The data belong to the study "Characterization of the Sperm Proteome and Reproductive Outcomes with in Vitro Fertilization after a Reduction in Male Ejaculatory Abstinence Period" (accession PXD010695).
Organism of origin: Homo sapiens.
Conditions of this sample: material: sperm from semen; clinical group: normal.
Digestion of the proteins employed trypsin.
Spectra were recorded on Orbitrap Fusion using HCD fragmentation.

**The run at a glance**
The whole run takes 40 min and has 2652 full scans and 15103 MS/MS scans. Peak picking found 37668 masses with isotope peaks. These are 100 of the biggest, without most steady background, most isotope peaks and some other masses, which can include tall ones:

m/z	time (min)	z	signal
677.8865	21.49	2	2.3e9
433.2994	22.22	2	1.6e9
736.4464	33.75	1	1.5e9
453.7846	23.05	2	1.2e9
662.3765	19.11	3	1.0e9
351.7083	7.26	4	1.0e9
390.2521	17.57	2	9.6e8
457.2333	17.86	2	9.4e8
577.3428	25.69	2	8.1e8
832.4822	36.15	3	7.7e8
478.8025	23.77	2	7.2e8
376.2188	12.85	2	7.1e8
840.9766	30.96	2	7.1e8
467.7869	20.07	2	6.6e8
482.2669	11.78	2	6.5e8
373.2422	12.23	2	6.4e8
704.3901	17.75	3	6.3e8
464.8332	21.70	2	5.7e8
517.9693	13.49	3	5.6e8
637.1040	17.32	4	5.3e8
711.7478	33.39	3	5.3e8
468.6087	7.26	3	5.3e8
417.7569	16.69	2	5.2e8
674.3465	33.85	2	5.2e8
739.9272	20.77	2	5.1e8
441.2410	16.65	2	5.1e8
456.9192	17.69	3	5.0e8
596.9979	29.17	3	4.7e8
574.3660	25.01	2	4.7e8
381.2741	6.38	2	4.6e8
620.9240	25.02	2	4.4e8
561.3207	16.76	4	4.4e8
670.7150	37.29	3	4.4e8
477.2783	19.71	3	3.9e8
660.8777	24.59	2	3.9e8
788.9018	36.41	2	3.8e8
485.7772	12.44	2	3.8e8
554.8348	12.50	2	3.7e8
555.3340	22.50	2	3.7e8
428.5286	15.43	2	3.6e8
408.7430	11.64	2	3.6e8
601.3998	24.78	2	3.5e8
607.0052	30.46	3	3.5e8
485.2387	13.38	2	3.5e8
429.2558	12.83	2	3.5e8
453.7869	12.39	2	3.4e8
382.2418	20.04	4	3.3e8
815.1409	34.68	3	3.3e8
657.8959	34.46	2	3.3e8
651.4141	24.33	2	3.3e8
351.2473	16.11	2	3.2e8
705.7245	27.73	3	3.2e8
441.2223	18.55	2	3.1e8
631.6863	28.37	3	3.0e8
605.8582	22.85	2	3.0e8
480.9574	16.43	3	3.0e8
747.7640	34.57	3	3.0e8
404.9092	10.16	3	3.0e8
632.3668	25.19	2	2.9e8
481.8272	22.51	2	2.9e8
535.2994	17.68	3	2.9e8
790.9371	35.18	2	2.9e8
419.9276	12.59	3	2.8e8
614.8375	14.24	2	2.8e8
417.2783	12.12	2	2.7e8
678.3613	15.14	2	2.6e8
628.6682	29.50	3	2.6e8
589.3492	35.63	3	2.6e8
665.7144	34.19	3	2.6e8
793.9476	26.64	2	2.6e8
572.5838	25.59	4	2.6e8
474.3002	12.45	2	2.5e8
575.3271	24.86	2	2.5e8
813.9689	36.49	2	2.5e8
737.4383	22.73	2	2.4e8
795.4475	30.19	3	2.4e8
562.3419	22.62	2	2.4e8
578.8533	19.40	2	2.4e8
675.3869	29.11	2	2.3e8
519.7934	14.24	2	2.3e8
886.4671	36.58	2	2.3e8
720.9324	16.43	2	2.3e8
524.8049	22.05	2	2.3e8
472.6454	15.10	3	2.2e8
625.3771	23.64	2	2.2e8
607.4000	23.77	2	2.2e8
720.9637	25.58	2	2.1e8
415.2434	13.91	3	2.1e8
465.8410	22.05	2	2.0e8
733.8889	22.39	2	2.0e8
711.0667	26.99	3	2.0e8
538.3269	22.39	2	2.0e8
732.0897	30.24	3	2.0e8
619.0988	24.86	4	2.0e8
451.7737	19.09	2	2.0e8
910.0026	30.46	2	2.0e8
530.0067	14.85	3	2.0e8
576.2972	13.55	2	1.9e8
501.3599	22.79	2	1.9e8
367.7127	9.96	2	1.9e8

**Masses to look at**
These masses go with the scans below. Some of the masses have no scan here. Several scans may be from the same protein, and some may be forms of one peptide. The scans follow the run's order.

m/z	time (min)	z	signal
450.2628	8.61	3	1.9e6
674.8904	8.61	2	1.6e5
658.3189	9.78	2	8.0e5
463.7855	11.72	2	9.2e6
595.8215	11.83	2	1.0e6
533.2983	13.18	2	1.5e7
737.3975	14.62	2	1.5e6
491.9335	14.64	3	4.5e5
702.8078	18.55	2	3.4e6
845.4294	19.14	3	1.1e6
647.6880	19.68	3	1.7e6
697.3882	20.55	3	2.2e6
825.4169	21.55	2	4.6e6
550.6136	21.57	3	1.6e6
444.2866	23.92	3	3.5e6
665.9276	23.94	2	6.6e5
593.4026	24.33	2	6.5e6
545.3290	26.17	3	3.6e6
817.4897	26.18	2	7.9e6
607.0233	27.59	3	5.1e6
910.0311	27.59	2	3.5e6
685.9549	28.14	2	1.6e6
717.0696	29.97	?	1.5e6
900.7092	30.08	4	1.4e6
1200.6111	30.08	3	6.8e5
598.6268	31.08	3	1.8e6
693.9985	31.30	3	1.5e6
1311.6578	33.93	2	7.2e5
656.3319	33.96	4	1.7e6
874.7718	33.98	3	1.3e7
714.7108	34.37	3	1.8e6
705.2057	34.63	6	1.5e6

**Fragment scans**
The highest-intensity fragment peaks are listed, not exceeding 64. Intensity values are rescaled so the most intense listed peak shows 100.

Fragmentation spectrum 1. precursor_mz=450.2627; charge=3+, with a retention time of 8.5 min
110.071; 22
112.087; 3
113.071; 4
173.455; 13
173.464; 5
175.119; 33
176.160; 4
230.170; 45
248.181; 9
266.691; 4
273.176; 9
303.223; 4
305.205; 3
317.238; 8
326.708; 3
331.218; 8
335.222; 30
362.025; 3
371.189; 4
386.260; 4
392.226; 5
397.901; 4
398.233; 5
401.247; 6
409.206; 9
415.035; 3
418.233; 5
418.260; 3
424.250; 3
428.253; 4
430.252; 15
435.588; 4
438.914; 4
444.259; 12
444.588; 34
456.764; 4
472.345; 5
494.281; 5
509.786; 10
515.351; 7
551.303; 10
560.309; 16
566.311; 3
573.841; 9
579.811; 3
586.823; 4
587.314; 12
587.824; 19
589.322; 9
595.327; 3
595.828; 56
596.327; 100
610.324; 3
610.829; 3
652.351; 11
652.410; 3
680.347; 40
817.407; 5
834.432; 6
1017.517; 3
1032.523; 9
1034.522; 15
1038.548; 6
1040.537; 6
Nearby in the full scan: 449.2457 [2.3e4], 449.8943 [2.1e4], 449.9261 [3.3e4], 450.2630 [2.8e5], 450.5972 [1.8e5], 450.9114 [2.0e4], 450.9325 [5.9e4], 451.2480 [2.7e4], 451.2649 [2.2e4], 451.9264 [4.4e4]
Call: [TMT6plex]-TYGEHK[TMT6plex]R
Probability: 99%
Identified fragments: H immonium (110.071), R-NH3 immonium (112.087), y(1) (175.119), intact tag (230.170), y(2)++ (266.691), a(1) (303.223), y(3)-NH3++ (326.708), b(1) (331.218), y(3)++ (335.222), b(5)++ (409.206), y(5)++ (428.253), parent-H2O+++ (444.259), parent-NH3+++ (444.588), b(2) (494.281), y(6)++ (509.786), y(2)-NH3 (515.351), b(3) (551.303), a(4) (652.351), y(3)-NH3 (652.410), b(4) (680.347), b(5) (817.407)

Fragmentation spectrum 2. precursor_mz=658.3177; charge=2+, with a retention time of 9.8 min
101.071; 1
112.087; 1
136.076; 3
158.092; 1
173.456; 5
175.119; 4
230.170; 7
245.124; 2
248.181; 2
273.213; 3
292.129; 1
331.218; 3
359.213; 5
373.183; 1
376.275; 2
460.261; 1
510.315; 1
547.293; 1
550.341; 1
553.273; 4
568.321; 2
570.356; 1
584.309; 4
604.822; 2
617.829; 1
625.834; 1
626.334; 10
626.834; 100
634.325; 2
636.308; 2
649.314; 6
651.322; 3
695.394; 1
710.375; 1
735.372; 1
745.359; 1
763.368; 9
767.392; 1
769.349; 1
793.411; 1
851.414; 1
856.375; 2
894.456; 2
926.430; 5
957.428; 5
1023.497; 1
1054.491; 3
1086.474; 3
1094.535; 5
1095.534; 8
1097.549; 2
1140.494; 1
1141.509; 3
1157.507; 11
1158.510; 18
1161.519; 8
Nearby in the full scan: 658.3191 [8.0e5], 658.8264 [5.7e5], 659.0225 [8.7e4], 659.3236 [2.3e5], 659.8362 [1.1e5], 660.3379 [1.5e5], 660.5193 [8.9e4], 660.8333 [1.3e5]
Call: [TMT6plex]-ETSSEYQSR
Probability: 99%
Identified fragments: Q immonium (101.071), R-NH3 immonium (112.087), Y immonium (136.076), y(1)-NH3 (158.092), y(1) (175.119), intact tag (230.170), y(2)-NH3 (245.124), a(1) (331.218), b(1) (359.213), y(3)-NH3 (373.183), b(2) (460.261), b(3) (547.293), y(4) (553.273), b(4) (634.325), parent-H2O++ (649.314), a(5) (735.372), b(5)-H2O (745.359), b(5) (763.368), y(6) (769.349), y(7) (856.375), b(6) (926.430), y(8) (957.428), b(7) (1054.491)

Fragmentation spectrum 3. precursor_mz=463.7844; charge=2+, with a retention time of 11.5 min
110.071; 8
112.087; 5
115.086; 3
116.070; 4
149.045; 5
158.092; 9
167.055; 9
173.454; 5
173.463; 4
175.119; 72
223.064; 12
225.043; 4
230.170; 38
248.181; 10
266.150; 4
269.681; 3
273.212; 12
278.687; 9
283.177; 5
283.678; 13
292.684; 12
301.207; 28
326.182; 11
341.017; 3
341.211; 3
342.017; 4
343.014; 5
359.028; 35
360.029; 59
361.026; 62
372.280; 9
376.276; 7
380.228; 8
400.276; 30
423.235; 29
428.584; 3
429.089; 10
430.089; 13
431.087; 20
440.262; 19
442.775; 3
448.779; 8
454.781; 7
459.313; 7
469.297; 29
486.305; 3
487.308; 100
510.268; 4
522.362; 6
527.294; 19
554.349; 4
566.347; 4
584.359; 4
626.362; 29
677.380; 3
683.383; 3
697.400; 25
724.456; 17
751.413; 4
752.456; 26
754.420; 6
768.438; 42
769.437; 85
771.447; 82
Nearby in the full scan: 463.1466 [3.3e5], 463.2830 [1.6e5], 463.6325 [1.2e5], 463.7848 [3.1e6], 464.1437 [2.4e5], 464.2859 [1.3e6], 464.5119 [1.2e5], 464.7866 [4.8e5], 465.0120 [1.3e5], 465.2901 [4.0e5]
Call: [TMT6plex]-AVSPPAR
Probability: 98%
Identified fragments: R-NH3 immonium (112.087), y(1)-NH3 (158.092), y(1) (175.119), intact tag (230.170), PPA internal (266.150), a(1) (273.212), b(1) (301.207), y(3)-NH3 (326.182), a(2) (372.280), b(2) (400.276), y(4)-NH3 (423.235), y(4) (440.262), parent-H2O++ (454.781), a(3) (459.313), b(3)-H2O (469.297), b(3) (487.308), y(5)-NH3 (510.268), y(5) (527.294), b(4)-H2O (566.347), b(4) (584.359), y(6) (626.362), a(6) (724.456), b(6) (752.456)

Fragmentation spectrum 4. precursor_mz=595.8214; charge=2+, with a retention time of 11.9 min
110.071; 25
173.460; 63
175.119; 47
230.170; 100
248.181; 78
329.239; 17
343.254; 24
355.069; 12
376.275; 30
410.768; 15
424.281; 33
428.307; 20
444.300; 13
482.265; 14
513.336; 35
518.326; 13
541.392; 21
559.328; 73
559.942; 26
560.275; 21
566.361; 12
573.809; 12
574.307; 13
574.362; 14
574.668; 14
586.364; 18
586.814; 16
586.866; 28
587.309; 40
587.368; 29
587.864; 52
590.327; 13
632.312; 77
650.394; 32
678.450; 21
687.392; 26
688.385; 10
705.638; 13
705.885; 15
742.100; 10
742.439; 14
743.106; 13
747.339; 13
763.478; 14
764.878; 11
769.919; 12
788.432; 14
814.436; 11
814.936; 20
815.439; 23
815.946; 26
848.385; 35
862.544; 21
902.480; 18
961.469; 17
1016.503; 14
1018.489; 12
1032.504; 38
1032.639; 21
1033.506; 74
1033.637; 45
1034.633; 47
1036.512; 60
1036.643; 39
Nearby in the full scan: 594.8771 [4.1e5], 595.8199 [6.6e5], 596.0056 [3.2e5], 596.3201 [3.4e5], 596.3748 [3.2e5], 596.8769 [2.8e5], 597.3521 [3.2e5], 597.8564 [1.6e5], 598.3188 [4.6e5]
Call: [TMT6plex]-LTDQTNNR
Probability: 99%
Identified fragments: y(1) (175.119), intact tag (230.170), b(1) (343.254), b(2) (444.300), b(3) (559.328), parent-H2O++ (586.814), parent-NH3++ (587.309), y(5) (632.312), b(4) (687.392), y(6) (747.339), b(5) (788.432), y(7) (848.385), b(6) (902.480)

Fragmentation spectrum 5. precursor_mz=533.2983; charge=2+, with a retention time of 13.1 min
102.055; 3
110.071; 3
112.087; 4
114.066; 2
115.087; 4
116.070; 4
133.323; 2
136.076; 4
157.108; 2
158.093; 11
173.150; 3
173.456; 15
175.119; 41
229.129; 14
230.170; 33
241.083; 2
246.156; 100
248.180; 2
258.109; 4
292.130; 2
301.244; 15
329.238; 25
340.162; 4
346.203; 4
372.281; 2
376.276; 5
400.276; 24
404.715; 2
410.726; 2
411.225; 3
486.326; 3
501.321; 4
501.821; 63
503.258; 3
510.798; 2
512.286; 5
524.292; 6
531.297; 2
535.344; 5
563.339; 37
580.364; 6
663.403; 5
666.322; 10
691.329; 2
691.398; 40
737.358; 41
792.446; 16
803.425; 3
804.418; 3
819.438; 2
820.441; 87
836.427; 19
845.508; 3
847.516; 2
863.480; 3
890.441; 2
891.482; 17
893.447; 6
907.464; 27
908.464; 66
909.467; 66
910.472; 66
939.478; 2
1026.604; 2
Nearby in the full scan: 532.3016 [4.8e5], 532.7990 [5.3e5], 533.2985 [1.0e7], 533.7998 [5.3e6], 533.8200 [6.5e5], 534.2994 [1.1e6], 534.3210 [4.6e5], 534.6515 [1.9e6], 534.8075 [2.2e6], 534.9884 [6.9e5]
Call: [TMT6plex]-VAYQEAR
Probability: 99%
Identified fragments: E immonium (102.055), R-NH3 immonium (112.087), Y immonium (136.076), y(1)-H2O (157.108), y(1)-NH3 (158.093), y(1) (175.119), y(2)-NH3 (229.129), intact tag (230.170), y(2) (246.156), QE internal (258.109), YQ internal (292.130), a(1) (301.244), b(1) (329.238), a(2) (372.281), b(2) (400.276), y(4) (503.258), parent-H2O++ (524.292), a(3) (535.344), b(3) (563.339), a(4) (663.403), y(5) (666.322), b(4) (691.398), y(6) (737.358), a(5) (792.446), b(5) (820.441), a(6) (863.480), b(6) (891.482)

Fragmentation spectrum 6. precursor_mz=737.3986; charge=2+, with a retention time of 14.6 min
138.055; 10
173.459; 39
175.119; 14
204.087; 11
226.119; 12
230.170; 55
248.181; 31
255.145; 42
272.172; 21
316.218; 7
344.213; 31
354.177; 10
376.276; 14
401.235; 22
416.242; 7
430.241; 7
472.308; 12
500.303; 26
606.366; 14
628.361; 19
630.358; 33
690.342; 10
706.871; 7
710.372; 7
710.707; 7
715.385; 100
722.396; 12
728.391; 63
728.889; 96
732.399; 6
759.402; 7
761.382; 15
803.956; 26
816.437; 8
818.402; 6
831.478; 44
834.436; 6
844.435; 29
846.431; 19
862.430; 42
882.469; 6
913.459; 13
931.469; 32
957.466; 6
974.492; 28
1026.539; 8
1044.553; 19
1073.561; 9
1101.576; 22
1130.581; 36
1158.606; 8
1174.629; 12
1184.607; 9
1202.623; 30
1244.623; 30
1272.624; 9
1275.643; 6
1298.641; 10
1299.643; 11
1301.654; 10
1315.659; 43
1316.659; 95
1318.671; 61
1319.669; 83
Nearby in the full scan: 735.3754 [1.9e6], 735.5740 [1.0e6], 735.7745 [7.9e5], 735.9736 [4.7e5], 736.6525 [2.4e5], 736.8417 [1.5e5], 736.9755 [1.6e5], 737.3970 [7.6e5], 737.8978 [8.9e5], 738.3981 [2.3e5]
Call: [TMT6plex]-NGVQSESLGTPR
Probability: 99%
Identified fragments: y(1) (175.119), intact tag (230.170), y(2)-NH3 (255.145), y(2) (272.172), a(1) (316.218), b(1) (344.213), b(2) (401.235), y(4) (430.241), a(3) (472.308), b(3) (500.303), b(4) (628.361), y(6) (630.358), parent-H2O++ (728.391), parent-NH3++ (728.889), y(7) (759.402), a(6) (816.437), b(6) (844.435), y(8) (846.431), b(7)-H2O (913.459), b(7) (931.469), y(9)-NH3 (957.466), y(9) (974.492), b(8)-H2O (1026.539), b(8) (1044.553), y(10) (1073.561), b(9) (1101.576), y(11) (1130.581), a(10) (1174.629), b(10)-H2O (1184.607), b(10) (1202.623)

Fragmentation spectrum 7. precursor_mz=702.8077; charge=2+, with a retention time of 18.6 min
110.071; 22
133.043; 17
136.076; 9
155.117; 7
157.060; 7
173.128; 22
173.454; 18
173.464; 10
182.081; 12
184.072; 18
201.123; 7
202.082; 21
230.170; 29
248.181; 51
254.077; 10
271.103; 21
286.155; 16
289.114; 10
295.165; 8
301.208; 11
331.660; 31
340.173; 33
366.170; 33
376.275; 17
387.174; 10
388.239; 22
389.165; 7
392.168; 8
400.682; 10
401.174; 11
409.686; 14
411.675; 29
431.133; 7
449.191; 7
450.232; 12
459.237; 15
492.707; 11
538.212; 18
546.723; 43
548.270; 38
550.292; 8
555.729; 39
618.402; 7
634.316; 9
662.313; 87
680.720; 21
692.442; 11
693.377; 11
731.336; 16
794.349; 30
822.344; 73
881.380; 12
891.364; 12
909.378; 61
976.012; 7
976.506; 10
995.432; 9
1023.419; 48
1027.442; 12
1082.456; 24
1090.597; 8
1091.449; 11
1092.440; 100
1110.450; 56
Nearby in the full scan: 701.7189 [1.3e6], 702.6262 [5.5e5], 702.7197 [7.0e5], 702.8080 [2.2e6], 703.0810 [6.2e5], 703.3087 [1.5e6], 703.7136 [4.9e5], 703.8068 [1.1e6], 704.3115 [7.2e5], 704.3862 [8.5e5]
Call: [TMT6plex]-ASC[Carbamidomethyl]NC[Carbamidomethyl]SNSIY
Probability: 99%
Identified fragments: C(cam) immonium (133.043), Y immonium (136.076), y(1) (182.081), intact tag (230.170), SNS-H2O internal (271.103), SNS internal (289.114), y(2) (295.165), b(1) (301.208), b(2) (388.239), b(3) (548.270), a(4) (634.316), b(4) (662.313), a(5) (794.349), b(5) (822.344), a(6) (881.380), b(6)-H2O (891.364), b(6) (909.378), b(7) (1023.419), a(8) (1082.456), b(8)-H2O (1092.440), b(8) (1110.450)

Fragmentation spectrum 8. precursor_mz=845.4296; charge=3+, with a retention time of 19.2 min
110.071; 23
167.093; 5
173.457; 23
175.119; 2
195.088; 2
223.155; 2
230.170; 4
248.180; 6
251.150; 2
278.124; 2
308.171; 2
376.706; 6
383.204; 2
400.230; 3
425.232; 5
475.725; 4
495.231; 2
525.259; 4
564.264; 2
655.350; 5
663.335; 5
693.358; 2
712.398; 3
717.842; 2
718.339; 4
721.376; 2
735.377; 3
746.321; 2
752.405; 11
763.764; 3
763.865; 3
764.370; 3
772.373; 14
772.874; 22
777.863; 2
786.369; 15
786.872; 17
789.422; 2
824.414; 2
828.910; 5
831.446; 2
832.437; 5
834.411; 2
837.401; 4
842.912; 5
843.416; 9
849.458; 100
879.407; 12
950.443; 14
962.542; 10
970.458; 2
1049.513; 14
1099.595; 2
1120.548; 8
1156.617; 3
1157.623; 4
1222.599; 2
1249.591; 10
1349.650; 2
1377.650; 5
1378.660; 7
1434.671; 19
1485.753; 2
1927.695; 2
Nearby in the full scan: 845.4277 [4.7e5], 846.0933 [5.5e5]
Call: [TMT6plex]-SC[Carbamidomethyl]SVTDAVAEQGHLPPPSAPAGR with an M+1 precursor
Probability: 99%
Identified fragments: H immonium (110.071), GH-CO internal (167.093), y(1) (175.119), GH internal (195.088), HL-CO internal (223.155), intact tag (230.170), HL internal (251.150), GHL internal (308.171), y(8)++ (376.706), y(4)-NH3 (383.204), y(4) (400.230), y(9)++ (425.232), b(3) (564.264), y(7) (655.350), b(4) (663.335), y(8)-NH3 (735.377), y(8) (752.405), b(13)++ (786.369), b(13)++ M+1 (786.872), y(9)-H2O (831.446), y(9)-NH3 (832.437), b(14)++ (842.912), b(14)++ M+1 (843.416), y(9) (849.458), b(6) (879.407), b(7) (950.443), y(10) (962.542), b(8) (1049.513), y(11) (1099.595), b(9) (1120.548), y(12) (1156.617), y(12) M+1 (1157.623), b(10) (1249.591), a(11) (1349.650), b(11) (1377.650), b(11) M+1 (1378.660), b(12) (1434.671)

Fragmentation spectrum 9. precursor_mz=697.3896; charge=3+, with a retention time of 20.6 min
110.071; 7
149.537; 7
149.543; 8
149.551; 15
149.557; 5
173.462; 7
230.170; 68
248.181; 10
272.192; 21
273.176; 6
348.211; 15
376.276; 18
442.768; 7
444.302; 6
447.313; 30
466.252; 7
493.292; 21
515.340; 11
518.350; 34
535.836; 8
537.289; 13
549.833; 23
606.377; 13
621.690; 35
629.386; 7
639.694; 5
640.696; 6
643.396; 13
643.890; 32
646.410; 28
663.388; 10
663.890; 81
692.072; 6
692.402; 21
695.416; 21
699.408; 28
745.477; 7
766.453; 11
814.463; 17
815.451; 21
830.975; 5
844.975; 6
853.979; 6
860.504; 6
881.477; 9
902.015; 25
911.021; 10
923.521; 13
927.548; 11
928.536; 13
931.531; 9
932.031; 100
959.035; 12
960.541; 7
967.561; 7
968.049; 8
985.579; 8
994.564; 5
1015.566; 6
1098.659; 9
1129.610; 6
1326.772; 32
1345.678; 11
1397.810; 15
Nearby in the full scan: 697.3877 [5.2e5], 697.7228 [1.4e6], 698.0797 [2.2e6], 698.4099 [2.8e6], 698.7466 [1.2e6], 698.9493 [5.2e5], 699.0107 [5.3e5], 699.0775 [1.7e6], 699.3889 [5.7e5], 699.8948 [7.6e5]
Call: [TMT6plex]-TIAQGN[Deamidated]LSNTDVQAAK[TMT6plex]
Probability: 80%
Runners-up: [TMT6plex]-TIAQGNLSN[Deamidated]TDVQAAK[TMT6plex], 15%
Identified fragments (best match): intact tag (230.170), y(1) (376.276), b(2) (444.302), y(2) (447.313), b(3) (515.340), y(3) (518.350), y(4)-NH3 (629.386), b(4) (643.396), y(4) (646.410), y(5) (745.477), b(6) (815.451), y(6) (860.504), b(7) (928.536), b(8) (1015.566), b(9) (1129.610), b(11) (1345.678)

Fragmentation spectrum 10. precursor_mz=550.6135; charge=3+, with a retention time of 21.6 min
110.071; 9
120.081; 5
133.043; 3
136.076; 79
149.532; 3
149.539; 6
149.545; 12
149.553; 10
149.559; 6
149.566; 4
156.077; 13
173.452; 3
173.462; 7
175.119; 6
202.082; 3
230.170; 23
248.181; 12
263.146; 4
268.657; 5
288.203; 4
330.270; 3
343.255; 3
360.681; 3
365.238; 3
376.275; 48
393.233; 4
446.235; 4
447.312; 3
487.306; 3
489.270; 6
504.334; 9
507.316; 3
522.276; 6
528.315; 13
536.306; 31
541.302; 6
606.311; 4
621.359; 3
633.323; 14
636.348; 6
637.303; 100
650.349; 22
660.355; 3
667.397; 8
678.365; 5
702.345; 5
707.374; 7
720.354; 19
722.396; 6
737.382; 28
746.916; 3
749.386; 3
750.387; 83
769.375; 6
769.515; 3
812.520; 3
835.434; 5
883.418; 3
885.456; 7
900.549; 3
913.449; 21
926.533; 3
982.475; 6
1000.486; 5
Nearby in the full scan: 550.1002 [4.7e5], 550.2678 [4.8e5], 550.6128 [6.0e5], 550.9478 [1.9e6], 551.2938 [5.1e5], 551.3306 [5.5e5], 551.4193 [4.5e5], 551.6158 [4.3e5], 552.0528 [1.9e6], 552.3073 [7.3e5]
Call: [TMT6plex]-YEDLYSNC[Carbamidomethyl]K[TMT6plex]
Probability: 99%
Identified fragments: C(cam) immonium (133.043), Y immonium (136.076), SN internal (202.082), intact tag (230.170), y(2)++ (268.657), y(4)-NH3++ (360.681), a(1) (365.238), y(1) (376.275), b(1) (393.233), b(2) (522.276), y(2) (536.306), y(3)-NH3 (633.323), b(3) (637.303), y(3) (650.349), y(4)-NH3 (720.354), a(4) (722.396), y(4) (737.382), b(4) (750.387), y(5)-NH3 (883.418), a(5) (885.456), b(5) (913.449), b(6)-H2O (982.475), b(6) (1000.486)

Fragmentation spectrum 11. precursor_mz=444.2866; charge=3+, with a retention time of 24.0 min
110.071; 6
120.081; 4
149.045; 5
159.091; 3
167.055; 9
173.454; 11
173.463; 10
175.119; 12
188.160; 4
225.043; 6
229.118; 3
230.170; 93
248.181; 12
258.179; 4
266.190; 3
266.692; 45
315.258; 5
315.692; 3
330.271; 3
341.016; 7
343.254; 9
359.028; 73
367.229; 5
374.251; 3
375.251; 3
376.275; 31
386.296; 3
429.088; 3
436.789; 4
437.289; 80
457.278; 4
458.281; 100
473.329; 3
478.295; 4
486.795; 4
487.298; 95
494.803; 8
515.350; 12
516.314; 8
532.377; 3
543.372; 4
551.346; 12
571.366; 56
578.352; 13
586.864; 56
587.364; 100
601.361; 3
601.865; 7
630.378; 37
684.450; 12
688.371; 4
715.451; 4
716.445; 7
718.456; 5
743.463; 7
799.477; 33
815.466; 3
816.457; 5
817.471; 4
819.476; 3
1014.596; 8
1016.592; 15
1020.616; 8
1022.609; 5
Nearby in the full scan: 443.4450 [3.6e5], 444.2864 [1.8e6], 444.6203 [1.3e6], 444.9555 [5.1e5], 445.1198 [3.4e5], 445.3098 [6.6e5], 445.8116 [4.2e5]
Call: [TMT6plex]-IDLLDRK[TMT6plex]
Probability: 99%
Identified fragments: DL internal (229.118), intact tag (230.170), y(2)-NH3++ (258.179), y(2)++ (266.692), a(1) (315.258), y(3)-NH3++ (315.692), b(1) (343.254), y(1) (376.275), y(5)++ (437.289), b(2) (458.281), b(6)++ (478.295), y(6)++ (494.803), y(2)-NH3 (515.350), y(2) (532.377), a(3) (543.372), b(3) (571.366), y(3)-NH3 (630.378), b(4) (684.450), y(4)-NH3 (743.463), b(5) (799.477)

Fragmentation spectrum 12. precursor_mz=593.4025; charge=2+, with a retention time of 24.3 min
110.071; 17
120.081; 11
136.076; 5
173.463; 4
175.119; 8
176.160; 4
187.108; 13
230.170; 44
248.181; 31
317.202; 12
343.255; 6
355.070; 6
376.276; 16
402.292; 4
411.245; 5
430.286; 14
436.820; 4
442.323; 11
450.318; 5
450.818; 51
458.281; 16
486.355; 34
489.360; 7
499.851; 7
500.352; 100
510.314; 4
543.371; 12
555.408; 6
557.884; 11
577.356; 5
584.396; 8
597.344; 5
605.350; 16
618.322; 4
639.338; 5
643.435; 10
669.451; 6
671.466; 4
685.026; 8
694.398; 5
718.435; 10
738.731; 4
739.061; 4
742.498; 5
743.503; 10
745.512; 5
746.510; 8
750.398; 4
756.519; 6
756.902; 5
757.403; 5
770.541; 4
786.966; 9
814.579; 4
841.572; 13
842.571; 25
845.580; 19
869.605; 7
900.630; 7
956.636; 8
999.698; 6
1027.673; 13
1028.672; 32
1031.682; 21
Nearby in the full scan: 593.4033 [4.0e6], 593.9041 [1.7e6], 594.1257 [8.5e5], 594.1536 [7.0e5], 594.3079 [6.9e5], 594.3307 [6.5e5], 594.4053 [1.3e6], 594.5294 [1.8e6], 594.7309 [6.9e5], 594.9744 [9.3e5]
Call: [TMT6plex]-SLLK[TMT6plex]VPA
Probability: 85%
Identified fragments: y(2) (187.108), intact tag (230.170), b(1) (317.202), a(2) (402.292), b(2) (430.286), b(4)++ (450.818), b(5)++ (500.352), b(3) (543.371), parent-H2O++ (584.396), y(4) (643.435), y(5) (756.519), y(6) (869.605), b(4) (900.630), b(5) (999.698)

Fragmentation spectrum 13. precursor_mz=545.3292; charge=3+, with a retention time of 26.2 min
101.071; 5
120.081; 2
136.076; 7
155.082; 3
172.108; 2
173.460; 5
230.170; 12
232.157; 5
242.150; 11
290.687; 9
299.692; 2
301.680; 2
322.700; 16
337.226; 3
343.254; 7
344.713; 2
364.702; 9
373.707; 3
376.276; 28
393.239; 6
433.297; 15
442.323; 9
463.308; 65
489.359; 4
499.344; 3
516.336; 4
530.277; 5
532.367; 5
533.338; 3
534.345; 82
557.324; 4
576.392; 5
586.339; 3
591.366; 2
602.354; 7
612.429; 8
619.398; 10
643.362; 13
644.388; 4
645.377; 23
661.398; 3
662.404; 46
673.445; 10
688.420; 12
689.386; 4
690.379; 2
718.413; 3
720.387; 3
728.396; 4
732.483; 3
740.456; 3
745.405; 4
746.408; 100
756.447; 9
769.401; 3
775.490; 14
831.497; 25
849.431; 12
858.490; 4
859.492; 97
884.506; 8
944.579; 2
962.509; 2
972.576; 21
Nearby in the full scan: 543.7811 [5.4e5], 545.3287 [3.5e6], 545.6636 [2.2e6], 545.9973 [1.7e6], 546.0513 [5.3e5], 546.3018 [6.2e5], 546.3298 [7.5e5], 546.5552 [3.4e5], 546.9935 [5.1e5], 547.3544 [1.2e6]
Call: [TMT6plex]-LVC[Carbamidomethyl]SGLLQASK[TMT6plex]
Probability: 99%
Identified fragments: Q immonium (101.071), intact tag (230.170), y(2)++ (232.157), LQ internal (242.150), y(4)-H2O++ (322.700), b(1) (343.254), y(1) (376.276), b(2) (442.323), y(2) (463.308), y(3)-H2O (516.336), y(3) (534.345), b(3) (602.354), y(4)-H2O (644.388), y(4)-NH3 (645.377), y(4) (662.404), b(4) (689.386), a(5) (718.413), b(5)-H2O (728.396), b(5) (746.408), y(5) (775.490), a(6) (831.497), b(6) (859.492), a(7) (944.579), b(7) (972.576)

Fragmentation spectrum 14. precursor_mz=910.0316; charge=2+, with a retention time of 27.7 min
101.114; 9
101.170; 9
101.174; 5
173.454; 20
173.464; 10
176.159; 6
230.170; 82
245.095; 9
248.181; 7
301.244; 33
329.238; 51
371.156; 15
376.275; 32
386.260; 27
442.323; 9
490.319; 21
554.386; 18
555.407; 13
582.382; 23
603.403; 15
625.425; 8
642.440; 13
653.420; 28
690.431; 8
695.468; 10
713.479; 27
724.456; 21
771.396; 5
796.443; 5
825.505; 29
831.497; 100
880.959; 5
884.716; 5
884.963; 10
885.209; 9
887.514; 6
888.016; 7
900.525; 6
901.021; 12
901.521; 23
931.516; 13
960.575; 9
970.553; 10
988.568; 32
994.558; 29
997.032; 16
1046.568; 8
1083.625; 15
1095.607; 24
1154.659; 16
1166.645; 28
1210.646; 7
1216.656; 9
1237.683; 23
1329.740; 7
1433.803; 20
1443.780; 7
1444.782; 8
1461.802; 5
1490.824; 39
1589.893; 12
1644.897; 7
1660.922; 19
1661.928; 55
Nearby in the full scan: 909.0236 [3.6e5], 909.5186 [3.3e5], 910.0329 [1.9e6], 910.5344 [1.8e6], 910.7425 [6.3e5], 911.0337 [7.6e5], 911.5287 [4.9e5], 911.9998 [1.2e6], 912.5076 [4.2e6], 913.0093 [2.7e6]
Call: [TMT6plex]-VGPVAATYPMLNK[TMT6plex]
Probability: 99%
Identified fragments: intact tag (230.170), a(1) (301.244), b(1) (329.238), y(1) (376.275), b(2) (386.260), y(2) (490.319), a(4) (554.386), b(4) (582.382), y(3) (603.403), a(5) (625.425), b(5) (653.420), b(6) (724.456), b(7) (825.505), y(5) (831.497), parent-H2O++ (901.021), parent-NH3++ (901.521), a(8) (960.575), b(8)-H2O (970.553), b(8) (988.568), y(6) (994.558), y(7) (1095.607), y(8) (1166.645), b(10) (1216.656), y(9) (1237.683), b(11) (1329.740), y(11) (1433.803), b(12) (1443.780), b(12) M+1 (1444.782), y(12) (1490.824)

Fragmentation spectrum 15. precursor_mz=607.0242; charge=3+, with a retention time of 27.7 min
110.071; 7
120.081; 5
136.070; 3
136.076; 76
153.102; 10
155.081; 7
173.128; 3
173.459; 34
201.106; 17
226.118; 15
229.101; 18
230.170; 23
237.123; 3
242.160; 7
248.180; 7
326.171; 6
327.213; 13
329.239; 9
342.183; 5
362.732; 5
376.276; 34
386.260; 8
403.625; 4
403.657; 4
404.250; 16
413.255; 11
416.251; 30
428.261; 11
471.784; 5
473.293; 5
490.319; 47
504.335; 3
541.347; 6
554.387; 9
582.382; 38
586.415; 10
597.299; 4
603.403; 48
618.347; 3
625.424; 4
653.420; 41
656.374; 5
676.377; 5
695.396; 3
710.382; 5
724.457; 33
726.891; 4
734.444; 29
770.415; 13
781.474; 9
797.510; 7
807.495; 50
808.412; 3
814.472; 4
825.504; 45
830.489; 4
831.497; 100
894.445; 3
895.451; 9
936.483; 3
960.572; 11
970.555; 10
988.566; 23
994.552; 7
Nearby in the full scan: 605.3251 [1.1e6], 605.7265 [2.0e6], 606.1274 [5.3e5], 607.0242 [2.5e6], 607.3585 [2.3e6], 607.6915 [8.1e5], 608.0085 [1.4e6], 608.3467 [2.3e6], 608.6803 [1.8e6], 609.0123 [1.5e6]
The same neutral mass as scan 14, at another charge and at about the same time. Recurring here: that scan's b(6), b(7), b(8), y(1), y(2), y(3), y(5) and y(6).
Call: [TMT6plex]-VGPVAATYPMLNK[TMT6plex]
Probability: 99%
Identified fragments: Y immonium (136.076), GP internal (155.081), PM-CO internal (201.106), PM internal (229.101), intact tag (230.170), b(1) (329.239), PML internal (342.183), y(1) (376.276), b(2) (386.260), y(5)++ (416.251), y(2)-NH3 (473.293), y(2) (490.319), a(4) (554.387), b(4) (582.382), y(3) (603.403), a(5) (625.424), b(5) (653.420), b(6) (724.457), y(4) (734.444), a(7) (797.510), b(7)-H2O (807.495), y(5)-NH3 (814.472), b(7) (825.504), y(5) (831.497), a(8) (960.572), b(8)-H2O (970.555), b(8) (988.566), y(6) (994.552)

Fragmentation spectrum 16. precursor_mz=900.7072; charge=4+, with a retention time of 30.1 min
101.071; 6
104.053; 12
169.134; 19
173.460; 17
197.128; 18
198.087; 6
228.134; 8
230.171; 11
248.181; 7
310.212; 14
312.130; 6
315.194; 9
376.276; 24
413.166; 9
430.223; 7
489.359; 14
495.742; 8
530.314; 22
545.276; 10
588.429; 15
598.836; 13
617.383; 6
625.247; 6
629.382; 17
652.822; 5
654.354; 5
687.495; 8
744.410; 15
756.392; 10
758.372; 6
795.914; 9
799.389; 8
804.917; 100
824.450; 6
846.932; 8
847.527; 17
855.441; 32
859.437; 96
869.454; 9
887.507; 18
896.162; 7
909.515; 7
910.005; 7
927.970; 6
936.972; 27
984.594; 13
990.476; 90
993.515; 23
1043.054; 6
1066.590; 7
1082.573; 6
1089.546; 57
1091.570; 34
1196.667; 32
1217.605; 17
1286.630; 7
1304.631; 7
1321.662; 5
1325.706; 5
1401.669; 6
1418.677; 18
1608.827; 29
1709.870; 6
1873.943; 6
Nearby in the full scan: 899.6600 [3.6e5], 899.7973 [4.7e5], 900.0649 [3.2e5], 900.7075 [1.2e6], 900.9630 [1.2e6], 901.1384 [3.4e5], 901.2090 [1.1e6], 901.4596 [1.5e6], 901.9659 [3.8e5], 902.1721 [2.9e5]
Call: [TMT6plex]-SNVVDDMVQSNPVLYTPGEEPDHC[Carbamidomethyl]VVIK[TMT6plex]
Probability: 99%
Identified fragments: Q immonium (101.071), M immonium (104.053), PV-CO internal (169.134), PV internal (197.128), VQ internal (228.134), intact tag (230.171), PVL internal (310.212), y(1) (376.276), PGEE internal (413.166), y(2) (489.359), b(3) (530.314), y(3) (588.429), y(8)++ (598.836), PGEEPD internal (625.247), b(4) (629.382), y(9)-H2O++ (654.354), y(4) (687.495), b(5) (744.410), y(11)++ (756.392), y(12)-H2O++ (795.914), y(12)++ (804.917), y(13)-NH3++ (846.932), y(5) (847.527), y(13)++ (855.441), b(6) (859.437), y(14)-H2O++ (927.970), y(14)++ (936.972), y(6) (984.594), b(7) (990.476), y(15)++ (993.515), y(16)++ (1043.054), b(8) (1089.546), y(17)++ (1091.570), y(8) (1196.667), b(9) (1217.605), b(10)-H2O (1286.630), b(10) (1304.631), y(9) (1325.706), b(11) (1418.677), y(12) (1608.827), y(13) (1709.870)

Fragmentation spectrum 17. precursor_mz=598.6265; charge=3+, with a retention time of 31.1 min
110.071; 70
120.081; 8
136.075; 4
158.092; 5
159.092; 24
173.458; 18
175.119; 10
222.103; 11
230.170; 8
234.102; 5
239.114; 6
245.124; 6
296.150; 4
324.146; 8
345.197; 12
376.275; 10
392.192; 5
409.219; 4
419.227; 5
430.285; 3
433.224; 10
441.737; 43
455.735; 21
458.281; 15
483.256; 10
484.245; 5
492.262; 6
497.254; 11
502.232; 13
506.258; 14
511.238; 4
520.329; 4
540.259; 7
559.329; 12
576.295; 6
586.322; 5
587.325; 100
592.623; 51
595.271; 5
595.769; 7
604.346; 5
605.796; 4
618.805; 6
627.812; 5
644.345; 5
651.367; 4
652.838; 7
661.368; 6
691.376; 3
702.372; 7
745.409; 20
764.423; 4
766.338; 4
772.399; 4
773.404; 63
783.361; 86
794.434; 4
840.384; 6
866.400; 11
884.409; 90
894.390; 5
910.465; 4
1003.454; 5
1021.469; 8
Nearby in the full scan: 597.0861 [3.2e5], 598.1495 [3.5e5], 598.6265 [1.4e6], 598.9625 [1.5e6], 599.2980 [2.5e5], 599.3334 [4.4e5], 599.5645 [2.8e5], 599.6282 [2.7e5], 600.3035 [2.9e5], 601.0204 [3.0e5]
Call: [TMT6plex]-DLEWHTWGMFSR
Probability: 99%
Identified fragments: H immonium (110.071), F immonium (120.081), y(1)-NH3 (158.092), W immonium (159.092), y(1) (175.119), intact tag (230.170), HT internal (239.114), y(2)-NH3 (245.124), WH-CO internal (296.150), WH internal (324.146), b(1) (345.197), y(3) (409.219), a(2) (430.285), b(5)++ (455.735), b(2) (458.281), b(6)-H2O++ (497.254), y(8)-H2O++ (502.232), b(6)++ (506.258), y(8)++ (511.238), y(4) (540.259), a(3) (559.329), b(3) (587.325), parent-H2O+++ (592.623), y(9)-H2O++ (595.271), y(9)-NH3++ (595.769), b(8)-H2O++ (618.805), b(8)++ (627.812), a(4) (745.409), y(6)-NH3 (766.338), b(4) (773.404), y(6) (783.361), y(7)-H2O (866.400), y(7) (884.409), b(5) (910.465), y(8)-H2O (1003.454), y(8) (1021.469)

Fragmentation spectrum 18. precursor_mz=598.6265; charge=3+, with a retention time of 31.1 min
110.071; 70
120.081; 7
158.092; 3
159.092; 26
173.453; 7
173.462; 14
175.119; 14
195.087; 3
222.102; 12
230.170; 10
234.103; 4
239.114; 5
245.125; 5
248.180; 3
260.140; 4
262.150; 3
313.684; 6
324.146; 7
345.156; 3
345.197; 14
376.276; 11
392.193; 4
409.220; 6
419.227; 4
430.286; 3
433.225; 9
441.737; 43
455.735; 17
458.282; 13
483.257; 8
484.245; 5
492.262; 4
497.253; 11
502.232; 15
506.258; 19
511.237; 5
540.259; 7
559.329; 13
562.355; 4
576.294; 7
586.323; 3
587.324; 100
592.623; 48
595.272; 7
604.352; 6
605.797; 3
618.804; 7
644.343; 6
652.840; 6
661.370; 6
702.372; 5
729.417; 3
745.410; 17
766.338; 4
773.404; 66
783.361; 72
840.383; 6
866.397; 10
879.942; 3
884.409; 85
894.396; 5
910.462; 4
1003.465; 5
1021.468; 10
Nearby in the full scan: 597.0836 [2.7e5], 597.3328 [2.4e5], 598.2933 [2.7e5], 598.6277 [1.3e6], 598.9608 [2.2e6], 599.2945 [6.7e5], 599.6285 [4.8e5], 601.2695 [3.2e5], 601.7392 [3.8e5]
Same precursor as scan 17 and at about the same time. The peaks in common include that scan's b(6)++, y(1), y(3), y(4), y(6), y(7), y(8) and y(8)++.
Call: [TMT6plex]-DLEWHTWGMFSR
Probability: 99%
Identified fragments: H immonium (110.071), F immonium (120.081), y(1)-NH3 (158.092), W immonium (159.092), y(1) (175.119), intact tag (230.170), HT internal (239.114), y(2)-NH3 (245.125), y(2) (262.150), WH internal (324.146), TWG internal (345.156), b(1) (345.197), y(3)-NH3 (392.193), y(3) (409.220), a(2) (430.286), b(5)++ (455.735), b(2) (458.282), b(6)-H2O++ (497.253), y(8)-H2O++ (502.232), b(6)++ (506.258), y(8)++ (511.237), y(4) (540.259), a(3) (559.329), b(3) (587.324), parent-H2O+++ (592.623), y(9)-H2O++ (595.272), b(8)-H2O++ (618.804), a(4) (745.410), y(6)-NH3 (766.338), b(4) (773.404), y(6) (783.361), y(7)-H2O (866.397), y(7) (884.409), b(5) (910.462), y(8)-H2O (1003.465), y(8) (1021.468)

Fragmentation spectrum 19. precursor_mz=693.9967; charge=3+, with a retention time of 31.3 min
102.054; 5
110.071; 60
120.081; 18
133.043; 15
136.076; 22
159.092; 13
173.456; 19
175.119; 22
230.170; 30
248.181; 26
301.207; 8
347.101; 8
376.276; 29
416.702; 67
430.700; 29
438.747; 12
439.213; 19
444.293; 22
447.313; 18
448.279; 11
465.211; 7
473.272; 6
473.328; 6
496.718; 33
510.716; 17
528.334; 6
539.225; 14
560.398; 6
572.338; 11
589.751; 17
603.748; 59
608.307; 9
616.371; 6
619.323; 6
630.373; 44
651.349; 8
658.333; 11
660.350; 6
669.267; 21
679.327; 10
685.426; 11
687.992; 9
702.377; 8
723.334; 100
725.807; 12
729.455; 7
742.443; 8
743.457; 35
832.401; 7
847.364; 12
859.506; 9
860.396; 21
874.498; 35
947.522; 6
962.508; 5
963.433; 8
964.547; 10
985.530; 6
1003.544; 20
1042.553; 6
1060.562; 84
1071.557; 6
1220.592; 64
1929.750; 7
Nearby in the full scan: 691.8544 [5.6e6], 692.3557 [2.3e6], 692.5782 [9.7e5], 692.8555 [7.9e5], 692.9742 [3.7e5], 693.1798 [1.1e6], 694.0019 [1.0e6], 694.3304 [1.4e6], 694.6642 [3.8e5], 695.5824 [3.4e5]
Call: [TMT6plex]-AFC[Carbamidomethyl]DHC[Carbamidomethyl]GEMLWGLVR
Probability: 99%
Identified fragments: E immonium (102.054), H immonium (110.071), F immonium (120.081), C(cam) immonium (133.043), W immonium (159.092), y(1) (175.119), intact tag (230.170), b(1) (301.207), C[Carbamidomethyl]GE internal (347.101), b(5)++ (430.700), y(4) (444.293), b(2) (448.279), b(6)++ (510.716), b(7)++ (539.225), b(8)++ (603.748), b(3) (608.307), y(5) (630.373), b(9)++ (669.267), y(11)++ (679.327), parent-H2O+++ (687.992), b(4) (723.334), b(10)++ (725.807), y(6) (743.457), a(5) (832.401), b(12)++ (847.364), b(5) (860.396), y(7) (874.498), y(8)-H2O (985.530), y(8) (1003.544), y(9)-H2O (1042.553), y(9) (1060.562), y(10) (1220.592)

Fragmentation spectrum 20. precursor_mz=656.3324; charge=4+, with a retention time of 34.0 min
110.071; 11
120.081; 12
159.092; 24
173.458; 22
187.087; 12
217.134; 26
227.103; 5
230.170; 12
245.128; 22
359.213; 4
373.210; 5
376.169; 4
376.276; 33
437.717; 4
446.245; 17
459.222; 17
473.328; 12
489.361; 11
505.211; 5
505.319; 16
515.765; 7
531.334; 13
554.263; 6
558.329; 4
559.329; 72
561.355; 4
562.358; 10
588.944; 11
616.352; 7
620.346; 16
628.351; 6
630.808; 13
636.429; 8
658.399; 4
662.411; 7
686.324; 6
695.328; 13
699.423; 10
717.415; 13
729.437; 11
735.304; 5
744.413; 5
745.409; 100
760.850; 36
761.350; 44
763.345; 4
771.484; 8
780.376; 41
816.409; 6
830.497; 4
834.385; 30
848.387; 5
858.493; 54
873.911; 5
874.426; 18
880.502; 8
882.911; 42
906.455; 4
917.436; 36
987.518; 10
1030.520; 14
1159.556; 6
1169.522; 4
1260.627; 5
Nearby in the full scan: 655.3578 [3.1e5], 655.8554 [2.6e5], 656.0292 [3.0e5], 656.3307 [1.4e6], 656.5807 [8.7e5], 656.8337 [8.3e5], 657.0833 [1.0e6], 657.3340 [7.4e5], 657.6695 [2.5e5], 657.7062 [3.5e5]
Call: [TMT6plex]-ESIWLPFMETELHC[Carbamidomethyl]DEK[TMT6plex]
Probability: 99%
Identified fragments: H immonium (110.071), F immonium (120.081), W immonium (159.092), PF-CO internal (217.134), intact tag (230.170), PF internal (245.128), b(1) (359.213), PFM internal (376.169), y(1) (376.276), b(2) (446.245), y(5)++ (459.222), PFME internal (505.211), y(2) (505.319), y(6)++ (515.765), a(3) (531.334), b(3) (559.329), y(12)+++ (588.944), y(3) (620.346), y(8)++ (630.808), y(9)-H2O++ (686.324), y(9)++ (695.328), a(4) (717.415), PFMETE internal (735.304), b(4) (745.409), y(10)++ (760.850), y(10)++ M+1 (761.350), y(4)-NH3 (763.345), y(4) (780.376), a(5) (830.497), y(11)++ (834.385), b(5) (858.493), y(12)-H2O++ (873.911), y(12)++ (882.911), y(5) (917.436), y(6) (1030.520), y(7) (1159.556)

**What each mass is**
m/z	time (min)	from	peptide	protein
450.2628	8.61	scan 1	[TMT6plex]-TYGEHK[TMT6plex]R	NANS
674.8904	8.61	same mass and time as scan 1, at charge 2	[TMT6plex]-TYGEHK[TMT6plex]R	NANS
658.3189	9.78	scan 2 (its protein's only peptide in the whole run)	[TMT6plex]-ETSSEYQSR	HNMT (rests on one peptide)
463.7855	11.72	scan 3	[TMT6plex]-AVSPPAR	CRISP3
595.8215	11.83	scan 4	[TMT6plex]-LTDQTNNR	MGAM
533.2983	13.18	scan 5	[TMT6plex]-VAYQEAR	NUP210
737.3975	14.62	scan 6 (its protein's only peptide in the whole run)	[TMT6plex]-NGVQSESLGTPR	CRISPLD2 (rests on one peptide)
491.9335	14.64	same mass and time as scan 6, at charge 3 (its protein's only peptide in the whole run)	[TMT6plex]-NGVQSESLGTPR	CRISPLD2 (rests on one peptide)
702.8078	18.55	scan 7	[TMT6plex]-ASC[Carbamidomethyl]NC[Carbamidomethyl]SNSIY	CRISP3
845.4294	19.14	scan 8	[TMT6plex]-SC[Carbamidomethyl]SVTDAVAEQGHLPPPSAPAGR with an M+1 precursor	NEDD4L
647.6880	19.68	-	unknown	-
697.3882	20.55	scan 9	[TMT6plex]-TIAQGN[Deamidated]LSNTDVQAAK[TMT6plex] (site uncertain)	UQCRC2
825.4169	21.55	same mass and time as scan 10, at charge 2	[TMT6plex]-YEDLYSNC[Carbamidomethyl]K[TMT6plex]	CRISP3
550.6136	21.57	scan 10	[TMT6plex]-YEDLYSNC[Carbamidomethyl]K[TMT6plex]	CRISP3
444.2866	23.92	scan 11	[TMT6plex]-IDLLDRK[TMT6plex]	YARS1
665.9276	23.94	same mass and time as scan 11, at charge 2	[TMT6plex]-IDLLDRK[TMT6plex]	YARS1
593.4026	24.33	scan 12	[TMT6plex]-SLLK[TMT6plex]VPA	RBBP9
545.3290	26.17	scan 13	[TMT6plex]-LVC[Carbamidomethyl]SGLLQASK[TMT6plex]	PCYOX1
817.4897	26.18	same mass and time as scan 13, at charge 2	[TMT6plex]-LVC[Carbamidomethyl]SGLLQASK[TMT6plex]	PCYOX1
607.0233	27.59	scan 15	[TMT6plex]-VGPVAATYPMLNK[TMT6plex]	ISYNA1
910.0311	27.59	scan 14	[TMT6plex]-VGPVAATYPMLNK[TMT6plex]	ISYNA1
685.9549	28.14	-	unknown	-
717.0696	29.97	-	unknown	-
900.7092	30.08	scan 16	[TMT6plex]-SNVVDDMVQSNPVLYTPGEEPDHC[Carbamidomethyl]VVIK[TMT6plex]	ISYNA1
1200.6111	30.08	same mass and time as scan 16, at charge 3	[TMT6plex]-SNVVDDMVQSNPVLYTPGEEPDHC[Carbamidomethyl]VVIK[TMT6plex]	ISYNA1
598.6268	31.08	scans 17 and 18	[TMT6plex]-DLEWHTWGMFSR	MGAM
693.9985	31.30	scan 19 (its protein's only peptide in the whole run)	[TMT6plex]-AFC[Carbamidomethyl]DHC[Carbamidomethyl]GEMLWGLVR	PRKD1 (rests on one peptide)
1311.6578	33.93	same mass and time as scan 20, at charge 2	[TMT6plex]-ESIWLPFMETELHC[Carbamidomethyl]DEK[TMT6plex]	RBBP9
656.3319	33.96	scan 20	[TMT6plex]-ESIWLPFMETELHC[Carbamidomethyl]DEK[TMT6plex]	RBBP9
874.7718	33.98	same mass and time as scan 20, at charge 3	[TMT6plex]-ESIWLPFMETELHC[Carbamidomethyl]DEK[TMT6plex]	RBBP9
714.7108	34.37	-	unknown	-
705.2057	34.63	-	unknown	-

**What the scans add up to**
- Scans 3, 7 and 10: 3 peptides of Cysteine-rich secretory protein 3 (CRISP3, P54108). These scans cover residues 52-58, 209-217 and 236-245 of its 245 residues.
- Scans 4, 17 and 18: 2 peptides of Maltase-glucoamylase (MGAM, O43451). These scans cover residues 187-194 and 1145-1156 of its 2753 residues.
- Scans 12 and 20: 2 peptides of Serine hydrolase RBBP9 (RBBP9, O75884). These scans cover residues 52-68 and 180-186 of its 186 residues.
- Scans 14, 15 and 16: 2 peptides of Inositol-3-phosphate synthase 1 (ISYNA1, Q9NPH2). These scans cover residues 357-384 and 518-530 of its 558 residues.